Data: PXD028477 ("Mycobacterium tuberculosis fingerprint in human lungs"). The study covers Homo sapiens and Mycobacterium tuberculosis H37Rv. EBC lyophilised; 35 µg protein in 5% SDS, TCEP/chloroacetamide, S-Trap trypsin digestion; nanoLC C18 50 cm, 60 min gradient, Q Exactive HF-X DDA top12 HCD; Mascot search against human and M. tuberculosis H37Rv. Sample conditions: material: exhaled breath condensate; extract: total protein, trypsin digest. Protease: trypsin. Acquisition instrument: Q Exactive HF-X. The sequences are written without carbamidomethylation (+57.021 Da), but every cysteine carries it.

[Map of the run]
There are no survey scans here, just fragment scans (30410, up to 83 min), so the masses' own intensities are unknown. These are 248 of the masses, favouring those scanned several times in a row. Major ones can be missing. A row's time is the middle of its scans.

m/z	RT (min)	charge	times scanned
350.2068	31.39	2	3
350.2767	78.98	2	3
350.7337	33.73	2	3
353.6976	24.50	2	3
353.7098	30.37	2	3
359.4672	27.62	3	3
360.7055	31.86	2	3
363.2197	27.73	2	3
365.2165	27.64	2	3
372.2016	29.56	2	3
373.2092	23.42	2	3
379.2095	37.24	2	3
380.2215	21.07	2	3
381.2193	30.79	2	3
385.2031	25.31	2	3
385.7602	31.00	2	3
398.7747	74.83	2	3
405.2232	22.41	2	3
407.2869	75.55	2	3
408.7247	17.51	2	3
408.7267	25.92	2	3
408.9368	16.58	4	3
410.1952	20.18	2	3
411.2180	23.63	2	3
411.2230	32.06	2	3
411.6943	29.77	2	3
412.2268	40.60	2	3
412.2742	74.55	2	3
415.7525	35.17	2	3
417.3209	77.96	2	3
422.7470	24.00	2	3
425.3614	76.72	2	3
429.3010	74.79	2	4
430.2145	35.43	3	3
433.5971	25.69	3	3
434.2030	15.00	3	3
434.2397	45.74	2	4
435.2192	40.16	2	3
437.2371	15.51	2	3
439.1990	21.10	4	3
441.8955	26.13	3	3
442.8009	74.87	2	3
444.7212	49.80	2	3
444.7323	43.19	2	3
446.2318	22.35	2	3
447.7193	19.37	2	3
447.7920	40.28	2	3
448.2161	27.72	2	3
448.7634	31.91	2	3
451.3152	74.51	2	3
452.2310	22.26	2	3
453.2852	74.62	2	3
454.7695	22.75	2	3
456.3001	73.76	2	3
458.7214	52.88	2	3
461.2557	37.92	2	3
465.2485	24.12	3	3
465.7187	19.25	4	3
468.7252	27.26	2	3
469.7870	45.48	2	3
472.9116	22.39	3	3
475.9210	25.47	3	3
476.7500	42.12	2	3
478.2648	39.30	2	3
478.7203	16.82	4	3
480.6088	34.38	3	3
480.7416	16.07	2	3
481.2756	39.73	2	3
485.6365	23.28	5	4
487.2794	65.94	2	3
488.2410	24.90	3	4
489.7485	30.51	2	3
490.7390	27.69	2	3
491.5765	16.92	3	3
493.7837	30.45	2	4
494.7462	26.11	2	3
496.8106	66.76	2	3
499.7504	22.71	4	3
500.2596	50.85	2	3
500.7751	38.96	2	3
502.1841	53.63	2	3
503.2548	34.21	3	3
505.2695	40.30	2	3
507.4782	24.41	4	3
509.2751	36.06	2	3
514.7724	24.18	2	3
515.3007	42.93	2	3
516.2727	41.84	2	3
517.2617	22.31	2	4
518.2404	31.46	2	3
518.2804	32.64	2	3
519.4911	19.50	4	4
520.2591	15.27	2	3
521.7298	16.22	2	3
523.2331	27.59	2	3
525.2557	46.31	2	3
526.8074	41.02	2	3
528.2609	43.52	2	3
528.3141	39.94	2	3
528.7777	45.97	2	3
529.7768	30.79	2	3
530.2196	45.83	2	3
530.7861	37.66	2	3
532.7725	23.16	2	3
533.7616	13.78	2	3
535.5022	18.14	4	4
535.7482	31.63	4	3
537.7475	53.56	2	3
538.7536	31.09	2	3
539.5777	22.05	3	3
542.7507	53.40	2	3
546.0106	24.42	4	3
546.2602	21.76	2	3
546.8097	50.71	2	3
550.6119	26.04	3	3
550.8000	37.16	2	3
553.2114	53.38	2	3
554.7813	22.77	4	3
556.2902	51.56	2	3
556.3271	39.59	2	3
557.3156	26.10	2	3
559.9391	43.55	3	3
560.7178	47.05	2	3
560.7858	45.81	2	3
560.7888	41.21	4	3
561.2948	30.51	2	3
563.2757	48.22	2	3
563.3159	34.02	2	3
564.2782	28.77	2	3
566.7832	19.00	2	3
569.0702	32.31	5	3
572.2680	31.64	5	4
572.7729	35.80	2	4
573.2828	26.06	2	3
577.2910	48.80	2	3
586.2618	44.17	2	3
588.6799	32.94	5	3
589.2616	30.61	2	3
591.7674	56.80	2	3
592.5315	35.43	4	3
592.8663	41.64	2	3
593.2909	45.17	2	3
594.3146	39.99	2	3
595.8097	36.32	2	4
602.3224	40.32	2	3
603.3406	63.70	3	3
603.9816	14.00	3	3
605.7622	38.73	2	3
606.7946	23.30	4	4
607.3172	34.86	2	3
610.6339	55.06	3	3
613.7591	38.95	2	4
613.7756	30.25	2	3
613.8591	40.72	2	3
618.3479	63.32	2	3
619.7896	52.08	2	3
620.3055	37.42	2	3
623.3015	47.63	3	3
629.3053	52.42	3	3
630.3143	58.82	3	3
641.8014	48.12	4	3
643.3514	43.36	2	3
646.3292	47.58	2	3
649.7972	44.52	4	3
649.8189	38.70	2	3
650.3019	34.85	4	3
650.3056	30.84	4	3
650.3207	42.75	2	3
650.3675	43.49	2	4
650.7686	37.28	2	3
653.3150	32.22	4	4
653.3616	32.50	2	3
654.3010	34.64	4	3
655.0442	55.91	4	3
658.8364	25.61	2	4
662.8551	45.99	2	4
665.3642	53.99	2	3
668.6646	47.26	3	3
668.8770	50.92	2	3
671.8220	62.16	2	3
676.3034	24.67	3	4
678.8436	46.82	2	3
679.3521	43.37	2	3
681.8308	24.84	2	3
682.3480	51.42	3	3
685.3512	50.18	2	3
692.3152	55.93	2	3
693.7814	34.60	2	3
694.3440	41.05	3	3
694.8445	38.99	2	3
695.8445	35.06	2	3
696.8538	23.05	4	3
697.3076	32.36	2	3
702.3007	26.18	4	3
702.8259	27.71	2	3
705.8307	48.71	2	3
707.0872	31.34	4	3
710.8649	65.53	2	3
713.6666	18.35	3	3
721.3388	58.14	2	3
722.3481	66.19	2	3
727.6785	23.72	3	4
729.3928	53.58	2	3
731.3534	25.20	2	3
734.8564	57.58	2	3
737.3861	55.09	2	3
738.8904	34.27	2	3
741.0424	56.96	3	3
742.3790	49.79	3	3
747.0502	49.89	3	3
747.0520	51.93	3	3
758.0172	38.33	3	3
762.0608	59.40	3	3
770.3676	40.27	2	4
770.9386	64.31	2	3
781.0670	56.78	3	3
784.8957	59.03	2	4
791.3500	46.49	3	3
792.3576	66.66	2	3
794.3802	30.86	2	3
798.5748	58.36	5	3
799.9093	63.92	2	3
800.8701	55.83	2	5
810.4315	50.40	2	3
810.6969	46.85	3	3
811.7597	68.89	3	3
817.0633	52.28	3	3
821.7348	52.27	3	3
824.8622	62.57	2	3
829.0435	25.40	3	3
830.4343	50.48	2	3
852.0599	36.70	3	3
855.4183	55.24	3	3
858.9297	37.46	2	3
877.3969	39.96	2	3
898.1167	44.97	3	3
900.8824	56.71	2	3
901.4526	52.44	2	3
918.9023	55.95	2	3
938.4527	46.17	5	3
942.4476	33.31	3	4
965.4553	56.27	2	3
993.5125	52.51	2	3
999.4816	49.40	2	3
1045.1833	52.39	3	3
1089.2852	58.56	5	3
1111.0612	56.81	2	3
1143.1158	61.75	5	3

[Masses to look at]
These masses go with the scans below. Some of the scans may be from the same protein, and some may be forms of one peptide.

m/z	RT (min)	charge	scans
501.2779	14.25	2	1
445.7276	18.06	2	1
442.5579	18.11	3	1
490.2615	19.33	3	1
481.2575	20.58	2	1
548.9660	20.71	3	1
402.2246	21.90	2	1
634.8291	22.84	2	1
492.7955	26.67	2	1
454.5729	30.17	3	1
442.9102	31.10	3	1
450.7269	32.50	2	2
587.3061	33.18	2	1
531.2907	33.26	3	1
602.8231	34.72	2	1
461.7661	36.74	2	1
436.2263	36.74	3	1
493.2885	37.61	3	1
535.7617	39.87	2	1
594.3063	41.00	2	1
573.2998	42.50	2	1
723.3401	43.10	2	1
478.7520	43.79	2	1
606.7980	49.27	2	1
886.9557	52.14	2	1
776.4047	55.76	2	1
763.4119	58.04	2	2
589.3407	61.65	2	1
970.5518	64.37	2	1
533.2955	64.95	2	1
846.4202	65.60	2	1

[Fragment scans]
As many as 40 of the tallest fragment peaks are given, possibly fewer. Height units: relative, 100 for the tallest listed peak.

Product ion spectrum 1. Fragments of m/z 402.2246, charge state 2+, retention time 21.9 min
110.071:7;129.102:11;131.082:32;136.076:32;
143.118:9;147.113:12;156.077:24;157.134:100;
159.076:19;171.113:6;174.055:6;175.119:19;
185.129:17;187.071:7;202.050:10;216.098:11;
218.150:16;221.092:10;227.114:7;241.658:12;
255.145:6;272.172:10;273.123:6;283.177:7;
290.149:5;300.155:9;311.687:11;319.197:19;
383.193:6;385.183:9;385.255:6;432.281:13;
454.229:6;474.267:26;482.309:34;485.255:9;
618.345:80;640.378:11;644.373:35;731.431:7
Peak annotations: y1 at 175.119, y2 at 272.172, y3 at 385.255, y4 at 482.309, y4 2+ at 241.658, y6 at 640.378, b2 at 221.092, y2-NH3 at 255.145, y5-H2O 2+ at 283.177, y6-H2O 2+ at 311.687, imm Y at 136.076
Possible peptides:
#1 YGTPLPR (prob. 0.99)

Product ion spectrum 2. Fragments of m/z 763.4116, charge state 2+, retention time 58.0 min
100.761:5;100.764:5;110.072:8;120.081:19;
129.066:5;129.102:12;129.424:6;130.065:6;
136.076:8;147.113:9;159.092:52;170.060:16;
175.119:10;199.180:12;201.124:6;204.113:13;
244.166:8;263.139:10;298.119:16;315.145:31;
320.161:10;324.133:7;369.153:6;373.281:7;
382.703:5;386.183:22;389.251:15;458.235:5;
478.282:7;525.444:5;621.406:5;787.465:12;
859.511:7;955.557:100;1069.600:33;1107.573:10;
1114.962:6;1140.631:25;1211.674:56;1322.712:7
Peak annotations: y1 at 175.119, y3 at 389.251, y7 at 787.465, y9 at 955.557, y9 2+ at 478.282, y10 at 1069.600, y11 at 1140.631, y12 at 1211.674, b2 at 315.145, b3 at 386.183, y13-NH3 at 1322.712, b2-NH3 at 298.119, b3-NH3 at 369.153, internal-AG at 129.066, imm W at 159.092
Possible peptides:
#1 WQAANPAGLIDITR (prob. 0.99)

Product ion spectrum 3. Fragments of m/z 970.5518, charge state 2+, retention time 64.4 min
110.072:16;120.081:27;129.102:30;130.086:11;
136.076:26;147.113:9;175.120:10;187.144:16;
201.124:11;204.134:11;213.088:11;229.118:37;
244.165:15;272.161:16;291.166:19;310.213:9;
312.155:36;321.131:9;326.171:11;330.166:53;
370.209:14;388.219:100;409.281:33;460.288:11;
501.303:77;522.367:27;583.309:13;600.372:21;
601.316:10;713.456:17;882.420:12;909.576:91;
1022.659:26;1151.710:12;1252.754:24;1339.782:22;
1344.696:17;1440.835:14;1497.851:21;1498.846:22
Peak annotations: y1 at 147.113, y2 at 204.134, y3 at 291.166, y4 at 388.219, y5 at 501.303, y6 at 600.372, y7 at 713.456, y9 at 909.576, y10 at 1022.659, y11 at 1151.710, y12 at 1252.754, y13 at 1339.782, y14 at 1440.835, y15 at 1497.851, b2 at 229.118, b3 at 330.166, b6 at 601.316, y1-H2O at 129.102, y1-NH3 at 130.086, y4-H2O at 370.209, b3-H2O at 312.155, b6-H2O at 583.309, a2 at 201.124, internal-TLG at 272.161, internal-IPV at 310.213, internal-PVLV at 409.281, internal-PVLVL at 522.367, y15 iso1 at 1498.846
Possible peptides:
#1 VETLGTSTEIPVLVLPSGK (prob. 0.99)

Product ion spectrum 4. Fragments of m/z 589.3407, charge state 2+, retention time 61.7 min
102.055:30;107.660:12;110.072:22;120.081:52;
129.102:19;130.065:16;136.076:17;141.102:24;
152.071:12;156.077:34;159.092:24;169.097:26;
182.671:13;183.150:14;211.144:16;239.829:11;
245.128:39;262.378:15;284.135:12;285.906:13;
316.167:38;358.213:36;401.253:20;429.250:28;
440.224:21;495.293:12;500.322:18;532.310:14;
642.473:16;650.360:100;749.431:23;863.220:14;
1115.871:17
Peak annotations: y1 at 156.077, y3 at 284.135, y5 at 440.224, y7 at 650.360, y8 at 749.431, b2 at 169.097, b3 at 316.167, b4 at 429.250, a2 at 141.102, a4 at 401.253, internal-PL-CO at 183.150, internal-PL at 211.144, internal-PF at 245.128, internal-PFL at 358.213, internal-PLGVGA at 495.293, imm H at 110.072, imm F at 120.081
Possible peptides:
#1 APFLVPLGVGAH (prob. 0.99)

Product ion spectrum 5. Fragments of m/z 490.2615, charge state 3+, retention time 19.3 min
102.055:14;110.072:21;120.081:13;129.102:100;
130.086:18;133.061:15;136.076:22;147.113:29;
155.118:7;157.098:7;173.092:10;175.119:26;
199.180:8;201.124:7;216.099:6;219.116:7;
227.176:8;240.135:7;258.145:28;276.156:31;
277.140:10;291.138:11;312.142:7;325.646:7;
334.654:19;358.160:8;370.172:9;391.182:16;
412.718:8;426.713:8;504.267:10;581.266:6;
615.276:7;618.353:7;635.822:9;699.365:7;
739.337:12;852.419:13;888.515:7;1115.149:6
Peak annotations: y1 at 147.113, y2 at 276.156, y3 at 391.182, y4 at 504.267, y12 2+ at 699.365, b5 at 581.266, b5 2+ at 291.138, b6 2+ at 334.654, b7 at 739.337, b7 2+ at 370.172, b8 at 852.419, b8 2+ at 426.713, y1-H2O at 129.102, y1-NH3 at 130.086, y2-H2O at 258.145, b6-H2O 2+ at 325.646, internal-IL-CO at 199.180, internal-IL at 227.176, internal-LN[Deamidated]E at 358.160, imm E at 102.055, imm H at 110.072
Possible peptides:
#1 AKEDHSAILLN[Deamidated]EK (prob. 0.99)

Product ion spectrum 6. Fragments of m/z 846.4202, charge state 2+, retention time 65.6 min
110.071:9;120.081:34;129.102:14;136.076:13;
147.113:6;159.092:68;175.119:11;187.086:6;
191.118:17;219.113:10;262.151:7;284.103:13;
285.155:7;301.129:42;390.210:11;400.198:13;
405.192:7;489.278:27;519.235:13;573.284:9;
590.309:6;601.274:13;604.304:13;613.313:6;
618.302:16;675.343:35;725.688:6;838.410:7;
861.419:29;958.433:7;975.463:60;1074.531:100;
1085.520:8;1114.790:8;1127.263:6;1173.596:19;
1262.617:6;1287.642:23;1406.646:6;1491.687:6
Peak annotations: y1 at 175.119, y2 at 262.151, y3 at 390.210, y4 at 489.278, y5 at 604.304, y6 at 675.343, y7 at 861.419, y8 at 975.463, y9 at 1074.531, y10 at 1173.596, y11 at 1287.642, b2 at 219.113, b3 at 405.192, b4 at 519.235, b5 at 618.302, y8-NH3 at 958.433, b5-NH3 at 601.274, a2 at 191.118, a5 at 590.309, internal-WN at 301.129, internal-WNV at 400.198, imm F at 120.081, imm W at 159.092
Possible peptides:
#1 AFWNVVNWADVQSR (prob. 0.99)

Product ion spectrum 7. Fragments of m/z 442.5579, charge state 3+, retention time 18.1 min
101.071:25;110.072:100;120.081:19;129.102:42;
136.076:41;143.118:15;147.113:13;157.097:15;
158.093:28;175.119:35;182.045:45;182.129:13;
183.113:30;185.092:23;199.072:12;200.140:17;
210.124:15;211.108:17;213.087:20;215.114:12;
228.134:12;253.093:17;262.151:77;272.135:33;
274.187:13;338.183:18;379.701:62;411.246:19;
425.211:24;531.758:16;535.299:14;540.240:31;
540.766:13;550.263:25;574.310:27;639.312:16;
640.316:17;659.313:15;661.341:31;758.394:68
Peak annotations: y1 at 175.119, y2 at 274.187, y3 at 411.246, y4 at 574.310, y5 at 661.341, y6 at 758.394, y6 2+ at 379.701, b2 at 228.134, y1-NH3 at 158.093, y9-H2O 2+ at 540.766, b2-H2O at 210.124, b2-NH3 at 211.108, b3-H2O at 338.183, b5-H2O at 550.263, a1 at 101.071, a2 at 200.140, internal-PS-CO at 157.097, internal-PS at 185.092, internal-PD at 213.087, imm H at 110.072, imm Y at 136.076
Possible peptides:
#1 QVQPDPSYHVR (prob. 0.99)

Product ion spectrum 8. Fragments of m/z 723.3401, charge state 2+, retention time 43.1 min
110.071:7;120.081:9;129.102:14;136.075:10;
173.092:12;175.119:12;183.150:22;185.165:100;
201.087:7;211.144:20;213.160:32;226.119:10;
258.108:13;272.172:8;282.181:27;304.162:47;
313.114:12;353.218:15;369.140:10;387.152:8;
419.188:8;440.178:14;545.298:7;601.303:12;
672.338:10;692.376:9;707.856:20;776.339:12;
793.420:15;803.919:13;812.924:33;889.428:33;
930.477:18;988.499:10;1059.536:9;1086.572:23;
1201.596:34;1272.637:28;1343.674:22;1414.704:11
Peak annotations: y1 at 175.119, y2 at 304.162, y3 at 419.188, y6 at 776.339, y7 at 889.428, y8 at 988.499, y9 at 1059.536, b2 at 201.087, b4 at 387.152, b4-H2O at 369.140, b5-H2O at 440.178, a2 at 173.092, internal-AAD at 258.108
Possible peptides:
#1 EAADAVLDEIN[Deamidated]ER (prob. 0.99)

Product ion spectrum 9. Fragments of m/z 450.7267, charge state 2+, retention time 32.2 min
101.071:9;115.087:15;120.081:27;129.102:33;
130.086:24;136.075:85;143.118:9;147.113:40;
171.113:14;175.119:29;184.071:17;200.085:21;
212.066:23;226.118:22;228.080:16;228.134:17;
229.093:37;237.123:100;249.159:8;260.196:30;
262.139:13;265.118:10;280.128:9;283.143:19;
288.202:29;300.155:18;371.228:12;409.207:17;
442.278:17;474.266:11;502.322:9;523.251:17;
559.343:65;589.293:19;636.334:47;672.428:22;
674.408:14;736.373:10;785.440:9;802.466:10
Peak annotations: y1 at 147.113, y2 at 262.139, y3 at 409.207, y4 at 523.251, y5 at 636.334, b2 at 265.118, y1-H2O at 129.102, y1-NH3 at 130.086, a2 at 237.123, imm F at 120.081, imm Y at 136.075
Possible peptides:
#1 TYLNFDK (prob. 0.99)

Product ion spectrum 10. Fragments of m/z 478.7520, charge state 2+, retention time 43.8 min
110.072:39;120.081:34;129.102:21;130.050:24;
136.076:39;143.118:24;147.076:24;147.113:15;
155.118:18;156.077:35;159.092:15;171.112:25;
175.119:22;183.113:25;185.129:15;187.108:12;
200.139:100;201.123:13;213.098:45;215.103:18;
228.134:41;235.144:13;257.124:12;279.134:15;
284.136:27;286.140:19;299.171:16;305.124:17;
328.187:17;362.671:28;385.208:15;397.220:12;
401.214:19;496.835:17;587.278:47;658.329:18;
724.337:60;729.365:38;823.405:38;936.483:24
Peak annotations: y1 at 156.077, y2 at 213.098, y3 at 284.136, y4 at 397.220, y6 at 658.329, y7 at 729.365, b2 at 228.134, b3 at 299.171, a2 at 200.139, imm H at 110.072, imm F at 120.081
Possible peptides:
#1 NLAFNLAGH (prob. 0.99)

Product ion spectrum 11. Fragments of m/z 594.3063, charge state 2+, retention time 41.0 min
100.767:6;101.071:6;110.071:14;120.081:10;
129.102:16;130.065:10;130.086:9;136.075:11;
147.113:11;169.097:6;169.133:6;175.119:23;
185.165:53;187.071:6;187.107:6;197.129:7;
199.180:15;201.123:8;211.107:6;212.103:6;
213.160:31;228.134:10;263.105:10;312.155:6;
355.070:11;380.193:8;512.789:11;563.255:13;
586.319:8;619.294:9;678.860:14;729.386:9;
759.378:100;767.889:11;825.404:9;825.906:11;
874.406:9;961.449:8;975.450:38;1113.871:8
Peak annotations: y1 at 175.119, y4 at 563.255, y6 at 759.378, y6 2+ at 380.193, y7 at 874.406, y8 at 975.450, b2 at 213.160, a2 at 185.165, internal-PV-CO at 169.133, internal-PV at 197.129, internal-DPV at 312.155
Possible peptides:
#1 VLTDPVWSDR (prob. 0.99)

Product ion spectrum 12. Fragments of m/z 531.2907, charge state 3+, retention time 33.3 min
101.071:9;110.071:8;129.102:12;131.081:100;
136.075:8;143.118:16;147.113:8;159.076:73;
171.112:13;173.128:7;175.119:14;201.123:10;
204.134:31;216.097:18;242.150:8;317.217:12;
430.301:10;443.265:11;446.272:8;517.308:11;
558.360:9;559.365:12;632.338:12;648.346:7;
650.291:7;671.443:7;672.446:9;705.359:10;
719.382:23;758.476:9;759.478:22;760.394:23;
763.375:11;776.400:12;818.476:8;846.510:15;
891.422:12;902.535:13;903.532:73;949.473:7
Peak annotations: y1 at 175.119, y4 at 446.272, y5 at 517.308, y6 at 632.338, y8 at 760.394, b7 at 648.346, b8 at 719.382, imm H at 110.071
Possible peptides:
#1 ALHGTPAALGADAASIR (prob. 0.90)
Likely interfering peptide: SAGSSIQLLGK, 2+, precursor 530.80. Ions: y1 at 147.113, b2 at 159.076, y2 at 204.134, b3 at 216.097, y3 at 317.217, y4 at 430.301, y5 at 558.360, y6 at 671.443, y7 at 758.476, y9 at 902.535

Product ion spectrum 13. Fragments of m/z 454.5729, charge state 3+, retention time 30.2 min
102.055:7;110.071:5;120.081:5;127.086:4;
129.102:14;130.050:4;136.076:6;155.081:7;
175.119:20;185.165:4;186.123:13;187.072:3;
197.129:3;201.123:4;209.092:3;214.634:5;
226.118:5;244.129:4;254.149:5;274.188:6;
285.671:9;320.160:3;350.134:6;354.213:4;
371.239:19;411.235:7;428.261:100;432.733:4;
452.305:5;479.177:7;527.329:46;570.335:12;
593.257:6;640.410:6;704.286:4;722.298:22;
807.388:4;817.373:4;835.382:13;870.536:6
Peak annotations: y1 at 175.119, y2 at 274.188, y3 at 371.239, y3 2+ at 186.123, y4 at 428.261, y4 2+ at 214.634, y5 at 527.329, y6 at 640.410, b2 at 244.129, b5 at 593.257, b6 at 722.298, b7 at 835.382, y3-NH3 at 354.213, y4-NH3 at 411.235, b2-H2O at 226.118, b6-H2O at 704.286, b7-H2O at 817.373, a7 at 807.388, internal-GP-CO at 127.086, internal-GP at 155.081, internal-GE at 187.072, internal-PV at 197.129, internal-VGP at 254.149, internal-YGE at 350.134, internal-YGEE at 479.177, imm E at 102.055, imm Y at 136.076
Possible peptides:
#1 DKYGEELVGPVR (prob. 0.98)

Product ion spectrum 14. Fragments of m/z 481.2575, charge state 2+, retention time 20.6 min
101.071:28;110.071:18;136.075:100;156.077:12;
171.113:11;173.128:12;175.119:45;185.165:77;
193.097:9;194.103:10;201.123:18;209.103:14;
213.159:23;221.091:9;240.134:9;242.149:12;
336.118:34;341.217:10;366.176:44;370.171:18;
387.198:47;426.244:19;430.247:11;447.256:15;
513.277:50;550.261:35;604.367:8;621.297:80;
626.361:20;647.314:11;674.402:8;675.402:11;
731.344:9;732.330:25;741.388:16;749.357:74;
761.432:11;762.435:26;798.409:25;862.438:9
Peak annotations: y1 at 175.119, y3 at 387.198, y4 at 550.261, y5 at 621.297, y6 at 749.357, y7 at 862.438, b2 at 213.159, b3 at 341.217, y3-NH3 at 370.171, y6-H2O at 731.344, y6-NH3 at 732.330, y6-H2O 2+ at 366.176, a2 at 185.165, internal-LQ at 242.149, imm Q at 101.071, imm Y at 136.075
Possible peptides:
#1 VLQAYPDR (prob. 0.99)
Likely interfering peptide: YGDISGPPR, 2+, precursor 481.24. Ions: b2 at 221.091, b3 at 336.118, y4 at 426.244, y5 at 513.277, y6 at 626.361, y7 at 741.388, y8 at 798.409

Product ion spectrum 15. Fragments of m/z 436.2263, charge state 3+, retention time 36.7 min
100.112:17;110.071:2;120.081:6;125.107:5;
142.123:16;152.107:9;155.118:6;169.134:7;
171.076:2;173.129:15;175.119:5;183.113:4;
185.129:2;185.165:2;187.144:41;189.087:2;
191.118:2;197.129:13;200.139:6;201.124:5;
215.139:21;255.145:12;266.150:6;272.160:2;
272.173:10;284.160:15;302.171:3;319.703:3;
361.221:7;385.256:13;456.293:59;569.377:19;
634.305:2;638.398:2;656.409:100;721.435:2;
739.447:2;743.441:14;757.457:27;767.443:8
Peak annotations: y6 at 634.305, a2 at 200.139, imm H at 110.071, imm F at 120.081
Possible peptides:
#1 NLAFNLAGHVNH (prob. 0.50)

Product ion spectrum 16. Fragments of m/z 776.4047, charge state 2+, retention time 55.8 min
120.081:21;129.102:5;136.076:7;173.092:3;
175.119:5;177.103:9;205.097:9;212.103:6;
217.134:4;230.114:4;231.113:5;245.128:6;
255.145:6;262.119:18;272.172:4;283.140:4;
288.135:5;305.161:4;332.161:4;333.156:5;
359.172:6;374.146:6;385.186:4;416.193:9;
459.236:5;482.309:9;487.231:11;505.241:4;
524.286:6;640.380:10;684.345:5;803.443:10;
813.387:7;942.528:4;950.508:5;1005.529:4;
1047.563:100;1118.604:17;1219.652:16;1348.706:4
Compared with scan 1, the neutral mass is about 748.36 Da heavier. The peaks in common include scan 1's y1, y2, y4 and y6.
Peak annotations: y1 at 175.119, y2 at 272.172, y4 at 482.309, y6 at 640.380, y7 at 803.443, y8 at 950.508, y9 at 1047.563, y9 2+ at 524.286, y10 at 1118.604, y11 at 1219.652, b2 at 205.097, b3 at 262.119, b4 at 333.156, b6 at 505.241, y2-NH3 at 255.145, b5-H2O at 416.193, b6-H2O at 487.231, a2 at 177.103, a4 at 305.161, internal-AT at 173.092, internal-GAT-H2O at 212.103, internal-PF-CO at 217.134, internal-GAT at 230.114, internal-PF at 245.128, imm F at 120.081, imm Y at 136.076
Possible peptides:
#1 GFGATAPFYGTPLPR (prob. 0.99)

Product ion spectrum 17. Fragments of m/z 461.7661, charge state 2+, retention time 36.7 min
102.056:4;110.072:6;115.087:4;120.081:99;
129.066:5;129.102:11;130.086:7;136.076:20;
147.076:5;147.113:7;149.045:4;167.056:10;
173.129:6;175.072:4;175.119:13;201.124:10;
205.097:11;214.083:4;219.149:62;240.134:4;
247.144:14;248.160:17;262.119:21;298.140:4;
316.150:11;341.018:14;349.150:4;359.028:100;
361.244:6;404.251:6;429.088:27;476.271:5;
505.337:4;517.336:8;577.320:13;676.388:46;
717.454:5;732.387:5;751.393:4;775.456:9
Peak annotations: y1 at 147.113, y2 at 248.160, y3 at 361.244, y4 at 476.271, y5 at 577.320, y6 at 676.388, y7 at 775.456, b2 at 247.144, y1-H2O at 129.102, y1-NH3 at 130.086, a2 at 219.149, internal-VT-CO at 173.129, internal-VT at 201.124, internal-VTD-H2O at 298.140, internal-VTD at 316.150, imm F at 120.081
Possible peptides:
#1 FVVTDITK (prob. 0.99)

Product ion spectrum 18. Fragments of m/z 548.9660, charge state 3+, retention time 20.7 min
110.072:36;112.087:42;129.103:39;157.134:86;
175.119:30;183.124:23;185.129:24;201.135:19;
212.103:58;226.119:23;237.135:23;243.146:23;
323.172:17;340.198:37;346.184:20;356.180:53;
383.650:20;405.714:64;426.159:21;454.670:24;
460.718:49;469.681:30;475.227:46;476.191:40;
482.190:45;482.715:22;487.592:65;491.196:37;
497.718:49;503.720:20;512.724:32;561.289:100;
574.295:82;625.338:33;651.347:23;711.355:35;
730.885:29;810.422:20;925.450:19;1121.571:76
Peak annotations: y1 at 175.119, y3 at 346.184, y4 at 475.227, y5 at 574.295, y6 at 711.355, y6 2+ at 356.180, y7 at 810.422, y7 2+ at 405.714, y8 at 925.450, y10 at 1121.571, y10 2+ at 561.289, y11 2+ at 625.338, y13 2+ at 730.885, y13 3+ at 487.592, b2 at 185.129, a2 at 157.134, internal-PN at 212.103, internal-VH at 237.135, internal-NK at 243.146, internal-PNK at 340.198, internal-PNKPVD at 651.347, imm H at 110.072, imm R-NH3 at 112.087
Possible peptides:
#1 ALPNKPVDVHVEGNR (prob. 0.99)

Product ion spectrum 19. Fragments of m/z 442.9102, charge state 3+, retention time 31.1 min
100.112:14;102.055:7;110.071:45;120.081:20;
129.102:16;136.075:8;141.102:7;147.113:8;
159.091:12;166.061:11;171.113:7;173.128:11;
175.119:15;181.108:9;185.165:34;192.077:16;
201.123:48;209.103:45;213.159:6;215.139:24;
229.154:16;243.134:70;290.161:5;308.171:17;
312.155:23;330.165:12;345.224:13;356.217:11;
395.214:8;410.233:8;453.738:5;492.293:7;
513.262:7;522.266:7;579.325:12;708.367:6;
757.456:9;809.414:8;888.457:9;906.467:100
Peak annotations: y1 at 175.119, y3 at 345.224, y4 at 492.293, y5 at 579.325, y6 at 708.367, y7 at 809.414, y8 at 906.467, y8 2+ at 453.738, y9 2+ at 522.266, b2 at 213.159, y8-H2O at 888.457, y9-H2O 2+ at 513.262, a2 at 185.165, internal-VA at 171.113, internal-AH-CO at 181.108, internal-AH at 209.103, internal-VAH at 308.171, imm E at 102.055, imm H at 110.071, imm F at 120.081
Possible peptides:
#1 LVAHPTESFGLR (prob. 0.99)

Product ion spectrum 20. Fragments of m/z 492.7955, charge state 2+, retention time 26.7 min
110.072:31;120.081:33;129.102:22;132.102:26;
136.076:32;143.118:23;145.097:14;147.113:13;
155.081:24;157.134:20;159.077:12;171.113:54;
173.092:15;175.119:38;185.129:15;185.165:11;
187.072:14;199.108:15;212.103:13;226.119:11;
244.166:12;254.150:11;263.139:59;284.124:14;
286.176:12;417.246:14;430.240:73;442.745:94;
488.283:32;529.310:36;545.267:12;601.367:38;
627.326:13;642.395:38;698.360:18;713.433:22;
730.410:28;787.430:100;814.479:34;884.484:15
Peak annotations: y1 at 175.119, y4 at 430.240, y5 at 529.310, y6 at 642.395, y7 at 713.433, y8 at 814.479, b2 at 171.113, b3-H2O at 254.150, a2 at 143.118, a3 at 244.166, internal-TAL at 286.176
Possible peptides:
#1 VATALVPGTR (prob. 0.99)
Likely interfering peptide: TPGELAIER, 2+, precursor 493.27. Ions: b2 at 199.108, y3 at 417.246, y4 at 488.283, y5 at 601.367, y6 at 730.410, y7 at 787.430, y8 at 884.484

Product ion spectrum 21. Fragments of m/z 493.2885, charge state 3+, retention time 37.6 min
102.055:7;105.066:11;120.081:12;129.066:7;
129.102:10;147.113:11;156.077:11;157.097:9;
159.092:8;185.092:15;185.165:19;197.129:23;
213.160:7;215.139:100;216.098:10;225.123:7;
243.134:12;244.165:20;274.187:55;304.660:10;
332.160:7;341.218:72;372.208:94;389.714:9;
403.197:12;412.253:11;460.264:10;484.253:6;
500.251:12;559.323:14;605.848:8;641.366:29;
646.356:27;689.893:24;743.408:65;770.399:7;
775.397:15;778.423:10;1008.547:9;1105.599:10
Peak annotations: y2 at 274.187, y11 2+ at 605.848, y12 2+ at 641.366, y13 2+ at 689.893, y13 3+ at 460.264, b2 at 197.129
Possible peptides:
#1 VPAARPDVAVLDVR (prob. 0.85)
Likely interfering peptide: EIPSFAPPK, 2+, precursor 493.27. Ions: y1 at 147.113, b2 at 243.134, y2 at 244.165, y3 at 341.218, y4 at 412.253, y5 at 559.323, y6 at 646.356, y7 at 743.408

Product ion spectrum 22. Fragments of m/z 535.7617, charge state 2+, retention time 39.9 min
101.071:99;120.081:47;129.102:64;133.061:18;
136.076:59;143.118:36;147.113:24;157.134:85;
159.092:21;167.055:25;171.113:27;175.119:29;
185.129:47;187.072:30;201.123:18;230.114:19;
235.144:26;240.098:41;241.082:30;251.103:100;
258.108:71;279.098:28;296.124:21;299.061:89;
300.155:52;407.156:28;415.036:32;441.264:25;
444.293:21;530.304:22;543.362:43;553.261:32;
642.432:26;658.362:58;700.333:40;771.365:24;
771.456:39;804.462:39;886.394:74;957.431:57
Peak annotations: y1 at 147.113, y5 at 553.261, y6 at 700.333, y7 at 771.365, y8 at 886.394, y9 at 957.431, b2 at 185.129, b3 at 300.155, y1-H2O at 129.102, a2 at 157.134, internal-ADA at 258.108, internal-GSFD at 407.156, imm F at 120.081
Possible peptides:
#1 IADAFGSFDK (prob. 0.99)

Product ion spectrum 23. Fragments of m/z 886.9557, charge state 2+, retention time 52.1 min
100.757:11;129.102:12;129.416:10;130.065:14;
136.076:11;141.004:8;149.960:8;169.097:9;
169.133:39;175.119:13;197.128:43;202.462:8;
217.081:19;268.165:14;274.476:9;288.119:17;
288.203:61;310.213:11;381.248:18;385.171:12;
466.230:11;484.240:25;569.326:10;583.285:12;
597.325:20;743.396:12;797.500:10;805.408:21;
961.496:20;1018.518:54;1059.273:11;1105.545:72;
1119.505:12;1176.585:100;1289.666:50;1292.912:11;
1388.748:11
Peak annotations: y1 at 175.119, y2 at 288.203, y7 at 805.408, y9 at 961.496, y10 at 1018.518, y11 at 1105.545, y12 at 1176.585, y13 at 1289.666, y14 at 1388.748, y15 2+ at 743.396, b2 at 217.081, b3 at 288.119, b4 at 385.171, b5 at 484.240, b6 at 597.325, b5-H2O at 466.230, a6 at 569.326, internal-AP at 169.097, internal-PV-CO at 169.133, internal-PV at 197.128, internal-APV at 268.165, internal-PVI at 310.213, internal-APVI at 381.248
Possible peptides:
#1 TDAPVIASGGVSSLDDLR (prob. 0.99)

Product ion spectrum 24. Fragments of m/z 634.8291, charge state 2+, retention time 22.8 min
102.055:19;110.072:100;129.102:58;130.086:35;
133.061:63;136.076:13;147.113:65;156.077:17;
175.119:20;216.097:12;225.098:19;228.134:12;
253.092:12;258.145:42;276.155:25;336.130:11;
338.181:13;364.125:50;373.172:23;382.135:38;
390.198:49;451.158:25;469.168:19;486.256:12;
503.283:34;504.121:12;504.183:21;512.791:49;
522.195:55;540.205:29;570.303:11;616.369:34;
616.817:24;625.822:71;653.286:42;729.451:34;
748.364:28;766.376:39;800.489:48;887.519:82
Peak annotations: y1 at 147.113, y2 at 276.155, y3 at 390.198, y4 at 503.283, y5 at 616.369, y6 at 729.451, y7 at 800.489, y8 at 887.519, y9 2+ at 512.791, y10 2+ at 570.303, b3 at 382.135, b4 at 469.168, b5 at 540.205, b6 at 653.286, b7 at 766.376, y1-H2O at 129.102, y1-NH3 at 130.086, y2-H2O at 258.145, y3-NH3 at 373.172, y4-NH3 at 486.256, b3-H2O at 364.125, b4-H2O at 451.158, b5-H2O at 522.195, b7-H2O at 748.364, a1 at 102.055, precursor-H2O 2+ at 625.822, internal-HS at 225.098, internal-LN at 228.134, internal-DH at 253.092, imm H at 110.072
Possible peptides:
#1 EDHSAILLNEK (prob. 0.99)

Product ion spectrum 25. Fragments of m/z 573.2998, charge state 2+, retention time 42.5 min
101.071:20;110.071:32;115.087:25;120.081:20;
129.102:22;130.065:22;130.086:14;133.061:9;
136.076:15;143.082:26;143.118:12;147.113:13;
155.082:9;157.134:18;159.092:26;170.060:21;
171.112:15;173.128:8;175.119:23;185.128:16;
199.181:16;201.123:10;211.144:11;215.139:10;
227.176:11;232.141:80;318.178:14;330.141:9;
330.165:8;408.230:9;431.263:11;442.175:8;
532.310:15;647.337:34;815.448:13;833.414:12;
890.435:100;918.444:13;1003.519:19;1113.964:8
Peak annotations: y1 at 147.113, y3 at 318.178, y4 at 431.263, y5 at 532.310, y6 at 647.337, y7 at 833.414, y8 at 890.435, y9 at 1003.519, b2 at 143.082, y1-H2O at 129.102, y1-NH3 at 130.086, a2 at 115.087, internal-DTL at 330.165, imm W at 159.092
Possible peptides:
#1 AALGWDTLGNK (prob. 0.99)

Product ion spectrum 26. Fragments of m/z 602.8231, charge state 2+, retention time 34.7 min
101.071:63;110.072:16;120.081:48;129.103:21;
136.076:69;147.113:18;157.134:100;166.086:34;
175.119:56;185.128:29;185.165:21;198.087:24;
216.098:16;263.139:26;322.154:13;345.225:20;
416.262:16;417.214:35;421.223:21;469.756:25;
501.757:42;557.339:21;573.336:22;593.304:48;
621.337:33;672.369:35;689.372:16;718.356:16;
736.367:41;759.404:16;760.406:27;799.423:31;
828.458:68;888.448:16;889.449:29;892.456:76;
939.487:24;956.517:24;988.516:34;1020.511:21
Peak annotations: y1 at 175.119, y2 at 322.154, y3 at 421.223, y5 at 621.337, y6 at 736.367, y8 at 892.456, y9 at 1020.511, b2 at 185.128, y5-CH4SO at 557.339, y6-CH4SO at 672.369, y6-H2O at 718.356, y8-CH4SO at 828.458, y9-CH4SO at 956.517, y9-H2O 2+ at 501.757, a2 at 157.134, imm Q at 101.071
Possible peptides:
#1 AIQGVDSIVM[Oxidation]R (prob. 0.99)

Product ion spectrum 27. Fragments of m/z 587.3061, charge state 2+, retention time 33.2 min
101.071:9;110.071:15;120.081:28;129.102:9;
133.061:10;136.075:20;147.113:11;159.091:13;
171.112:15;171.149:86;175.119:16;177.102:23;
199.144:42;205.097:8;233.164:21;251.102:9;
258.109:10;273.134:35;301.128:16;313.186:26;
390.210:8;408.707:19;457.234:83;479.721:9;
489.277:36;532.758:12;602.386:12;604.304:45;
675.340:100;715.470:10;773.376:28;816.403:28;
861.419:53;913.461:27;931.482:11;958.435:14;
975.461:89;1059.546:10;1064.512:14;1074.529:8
Against scan 6, the neutral mass is about 518.23 Da lighter. Recurring here: scan 6's y1, y3, y4, y5, y6, y7, y8 and y9.
Peak annotations: y1 at 175.119, y3 at 390.210, y4 at 489.277, y5 at 604.304, y6 at 675.340, y7 at 861.419, y8 at 975.461, y9 at 1074.529, b2 at 199.144, b3 at 313.186, y8-NH3 at 958.435, y8-NH3 2+ at 479.721, a2 at 171.149, internal-NW-CO at 273.134, internal-NW at 301.128, imm Q at 101.071, imm W at 159.091
Possible peptides:
#1 VVNWADVQSR (prob. 0.99)

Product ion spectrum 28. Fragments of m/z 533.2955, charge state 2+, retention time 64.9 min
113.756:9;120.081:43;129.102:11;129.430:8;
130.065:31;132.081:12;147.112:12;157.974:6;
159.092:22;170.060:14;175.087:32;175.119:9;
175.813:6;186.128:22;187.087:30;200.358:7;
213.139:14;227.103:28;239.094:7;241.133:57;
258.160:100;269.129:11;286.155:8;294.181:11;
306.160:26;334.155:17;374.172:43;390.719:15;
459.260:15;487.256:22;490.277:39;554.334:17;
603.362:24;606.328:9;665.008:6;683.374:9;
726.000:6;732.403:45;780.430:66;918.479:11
Peak annotations: y1 at 147.112, y2 at 294.181, y4 at 554.334, y5 at 683.374, y6 at 780.430, y6 2+ at 390.719, b2 at 286.155, y1-H2O at 129.102, a2 at 258.160, internal-PEF at 374.172, internal-PEFL at 487.256, imm F at 120.081, imm W at 159.092
Possible peptides:
#1 WVPEFLFK (prob. 0.90)

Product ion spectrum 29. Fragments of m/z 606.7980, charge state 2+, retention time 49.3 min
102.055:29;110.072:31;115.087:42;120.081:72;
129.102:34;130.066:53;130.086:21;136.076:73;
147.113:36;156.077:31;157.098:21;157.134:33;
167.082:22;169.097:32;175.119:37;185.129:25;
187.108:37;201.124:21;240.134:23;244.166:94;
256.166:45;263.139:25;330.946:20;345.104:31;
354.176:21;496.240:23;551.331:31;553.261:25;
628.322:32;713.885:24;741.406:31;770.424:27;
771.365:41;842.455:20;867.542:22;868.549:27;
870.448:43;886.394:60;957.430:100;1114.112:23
Against scan 22, the neutral mass is about 142.07 Da heavier. The peaks in common include that scan's y1, y5, y7, y8 and y9.
Peak annotations: y1 at 147.113, y4 at 496.240, y5 at 553.261, y7 at 771.365, y8 at 886.394, y9 at 957.430, b3 at 256.166, y1-H2O at 129.102, y1-NH3 at 130.086, a2 at 115.087, imm F at 120.081
Possible peptides:
#1 AAIADAFGSFDK (prob. 0.99)

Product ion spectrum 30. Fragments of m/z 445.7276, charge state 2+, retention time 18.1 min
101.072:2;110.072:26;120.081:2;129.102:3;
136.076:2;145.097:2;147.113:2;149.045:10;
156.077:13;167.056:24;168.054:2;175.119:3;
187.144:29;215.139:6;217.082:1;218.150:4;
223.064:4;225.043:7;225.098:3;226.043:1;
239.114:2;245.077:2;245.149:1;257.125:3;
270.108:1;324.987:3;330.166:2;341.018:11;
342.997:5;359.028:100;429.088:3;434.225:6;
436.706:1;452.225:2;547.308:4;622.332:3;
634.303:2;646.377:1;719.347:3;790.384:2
Peak annotations: y1 at 147.113, y2 at 218.150, y4 at 434.225, y5 at 547.308, y6 at 646.377, b2 at 245.077, y1-H2O at 129.102, y3-NH3 at 330.166, a2 at 217.082
Possible peptides:
#1 EDVISEAK (prob. 0.90)

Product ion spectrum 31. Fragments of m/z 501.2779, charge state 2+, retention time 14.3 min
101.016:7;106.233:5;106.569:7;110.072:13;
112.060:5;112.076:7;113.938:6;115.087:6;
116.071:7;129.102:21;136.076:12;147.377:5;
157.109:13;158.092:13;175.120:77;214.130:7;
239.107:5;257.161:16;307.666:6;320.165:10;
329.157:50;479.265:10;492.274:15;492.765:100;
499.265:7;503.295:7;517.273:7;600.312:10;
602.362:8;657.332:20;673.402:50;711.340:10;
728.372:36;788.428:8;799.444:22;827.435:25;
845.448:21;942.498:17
Peak annotations: y1 at 175.120, y5 at 503.295, y6 at 602.362, y7 at 673.402, y8 at 788.428, y9 at 845.448, b2 at 214.130, b3 at 329.157, b5 at 499.265, b6 at 600.312, b7 at 657.332, b8 at 728.372, b9 at 827.435, y1-H2O at 157.109, y1-NH3 at 158.092, y2-NH3 at 257.161, b7-H2O 2+ at 320.165, b8-NH3 at 711.340, a9 at 799.444, precursor-H2O 2+ at 492.274, precursor-NH3 2+ at 492.765
Possible peptides:
#1 RGDAVTGAVR (prob. 0.99)

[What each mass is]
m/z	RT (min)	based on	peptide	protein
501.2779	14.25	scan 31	RGDAVTGAVR	rho
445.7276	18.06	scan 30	EDVISEAK	Rv1339
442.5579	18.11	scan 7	QVQPDPSYHVR	Rv2285
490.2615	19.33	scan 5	AKEDHSAILLN[Deamidated]EK	sodB
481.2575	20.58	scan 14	VLQAYPDR	rplX
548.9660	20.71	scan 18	ALPNKPVDVHVEGNR	dnaN
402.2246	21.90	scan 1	YGTPLPR	Conserved protein (O86353)
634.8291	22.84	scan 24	EDHSAILLNEK	sodB
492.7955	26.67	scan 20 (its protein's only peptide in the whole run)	VATALVPGTR	Rv1424c (rests on one peptide)
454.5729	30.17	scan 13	DKYGEELVGPVR	ctaC
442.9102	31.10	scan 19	LVAHPTESFGLR	Rv1339
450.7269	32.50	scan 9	TYLNFDK	ctaC
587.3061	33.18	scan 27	VVNWADVQSR	sodB
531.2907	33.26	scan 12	ALHGTPAALGADAASIR	Rv0906
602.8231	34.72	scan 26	AIQGVDSIVM[Oxidation]R	lprC
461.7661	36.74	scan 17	FVVTDITK	priA
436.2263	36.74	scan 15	NLAFNLAGHVNH (uncertain)	sodB, if the peptide is right
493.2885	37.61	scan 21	VPAARPDVAVLDVR	devR
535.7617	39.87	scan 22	IADAFGSFDK	sodB
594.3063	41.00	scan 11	VLTDPVWSDR	Rv0906
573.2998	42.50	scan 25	AALGWDTLGNK	sodB
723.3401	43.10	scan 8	EAADAVLDEIN[Deamidated]ER	etfB
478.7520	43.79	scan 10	NLAFNLAGH	sodB
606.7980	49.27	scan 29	AAIADAFGSFDK	sodB
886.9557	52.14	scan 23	TDAPVIASGGVSSLDDLR	priA
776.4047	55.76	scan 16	GFGATAPFYGTPLPR	Conserved protein (O86353)
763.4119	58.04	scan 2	WQAANPAGLIDITR	lprC
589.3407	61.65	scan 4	APFLVPLGVGAH	Rv0906
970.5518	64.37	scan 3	VETLGTSTEIPVLVLPSGK	ctaC
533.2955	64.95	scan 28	WVPEFLFK	ctaC
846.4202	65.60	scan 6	AFWNVVNWADVQSR	sodB

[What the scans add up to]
- Scans 1 and 16: 2 peptides of Conserved protein (Rv2054, O86353). These scans cover residues 125-139 of its 237 residues.
- Scans 2 and 26: 2 peptides of Possible lipoprotein LprC (lprC, O86337). These scans cover residues 84-97 and 123-133 of its 180 residues.
- Scans 3, 9, 13 and 28: 4 peptides of Cytochrome c oxidase subunit 2 (ctaC, P9WP69). These scans cover residues 197-208, 216-241 and 257-264 of its 363 residues.
- Scans 4, 11 and 12: 3 peptides of Uncharacterized protein Rv0906 (Rv0906, P9WKP3). These scans cover residues 24-40, 124-133 and 185-196 of its 372 residues.
- Scans 5, 6, 10, 22, 24, 25, 27 and 29: 8 peptides of Superoxide dismutase [Fe] (sodB, P9WGE7). These scans cover residues 52-73, 97-108, 126-136 and 180-193 of its 207 residues. Scan 15 may belong here too.
- Scans 17 and 23: 2 peptides of Phosphoribosyl isomerase A (priA, P9WMM5). These scans cover residues 166-173 and 192-209 of its 244 residues.
- Scans 19 and 30: 2 peptides of Uncharacterized protein Rv1339 (Rv1339, P9WGC1). These scans cover residues 155-166 and 244-251 of its 273 residues.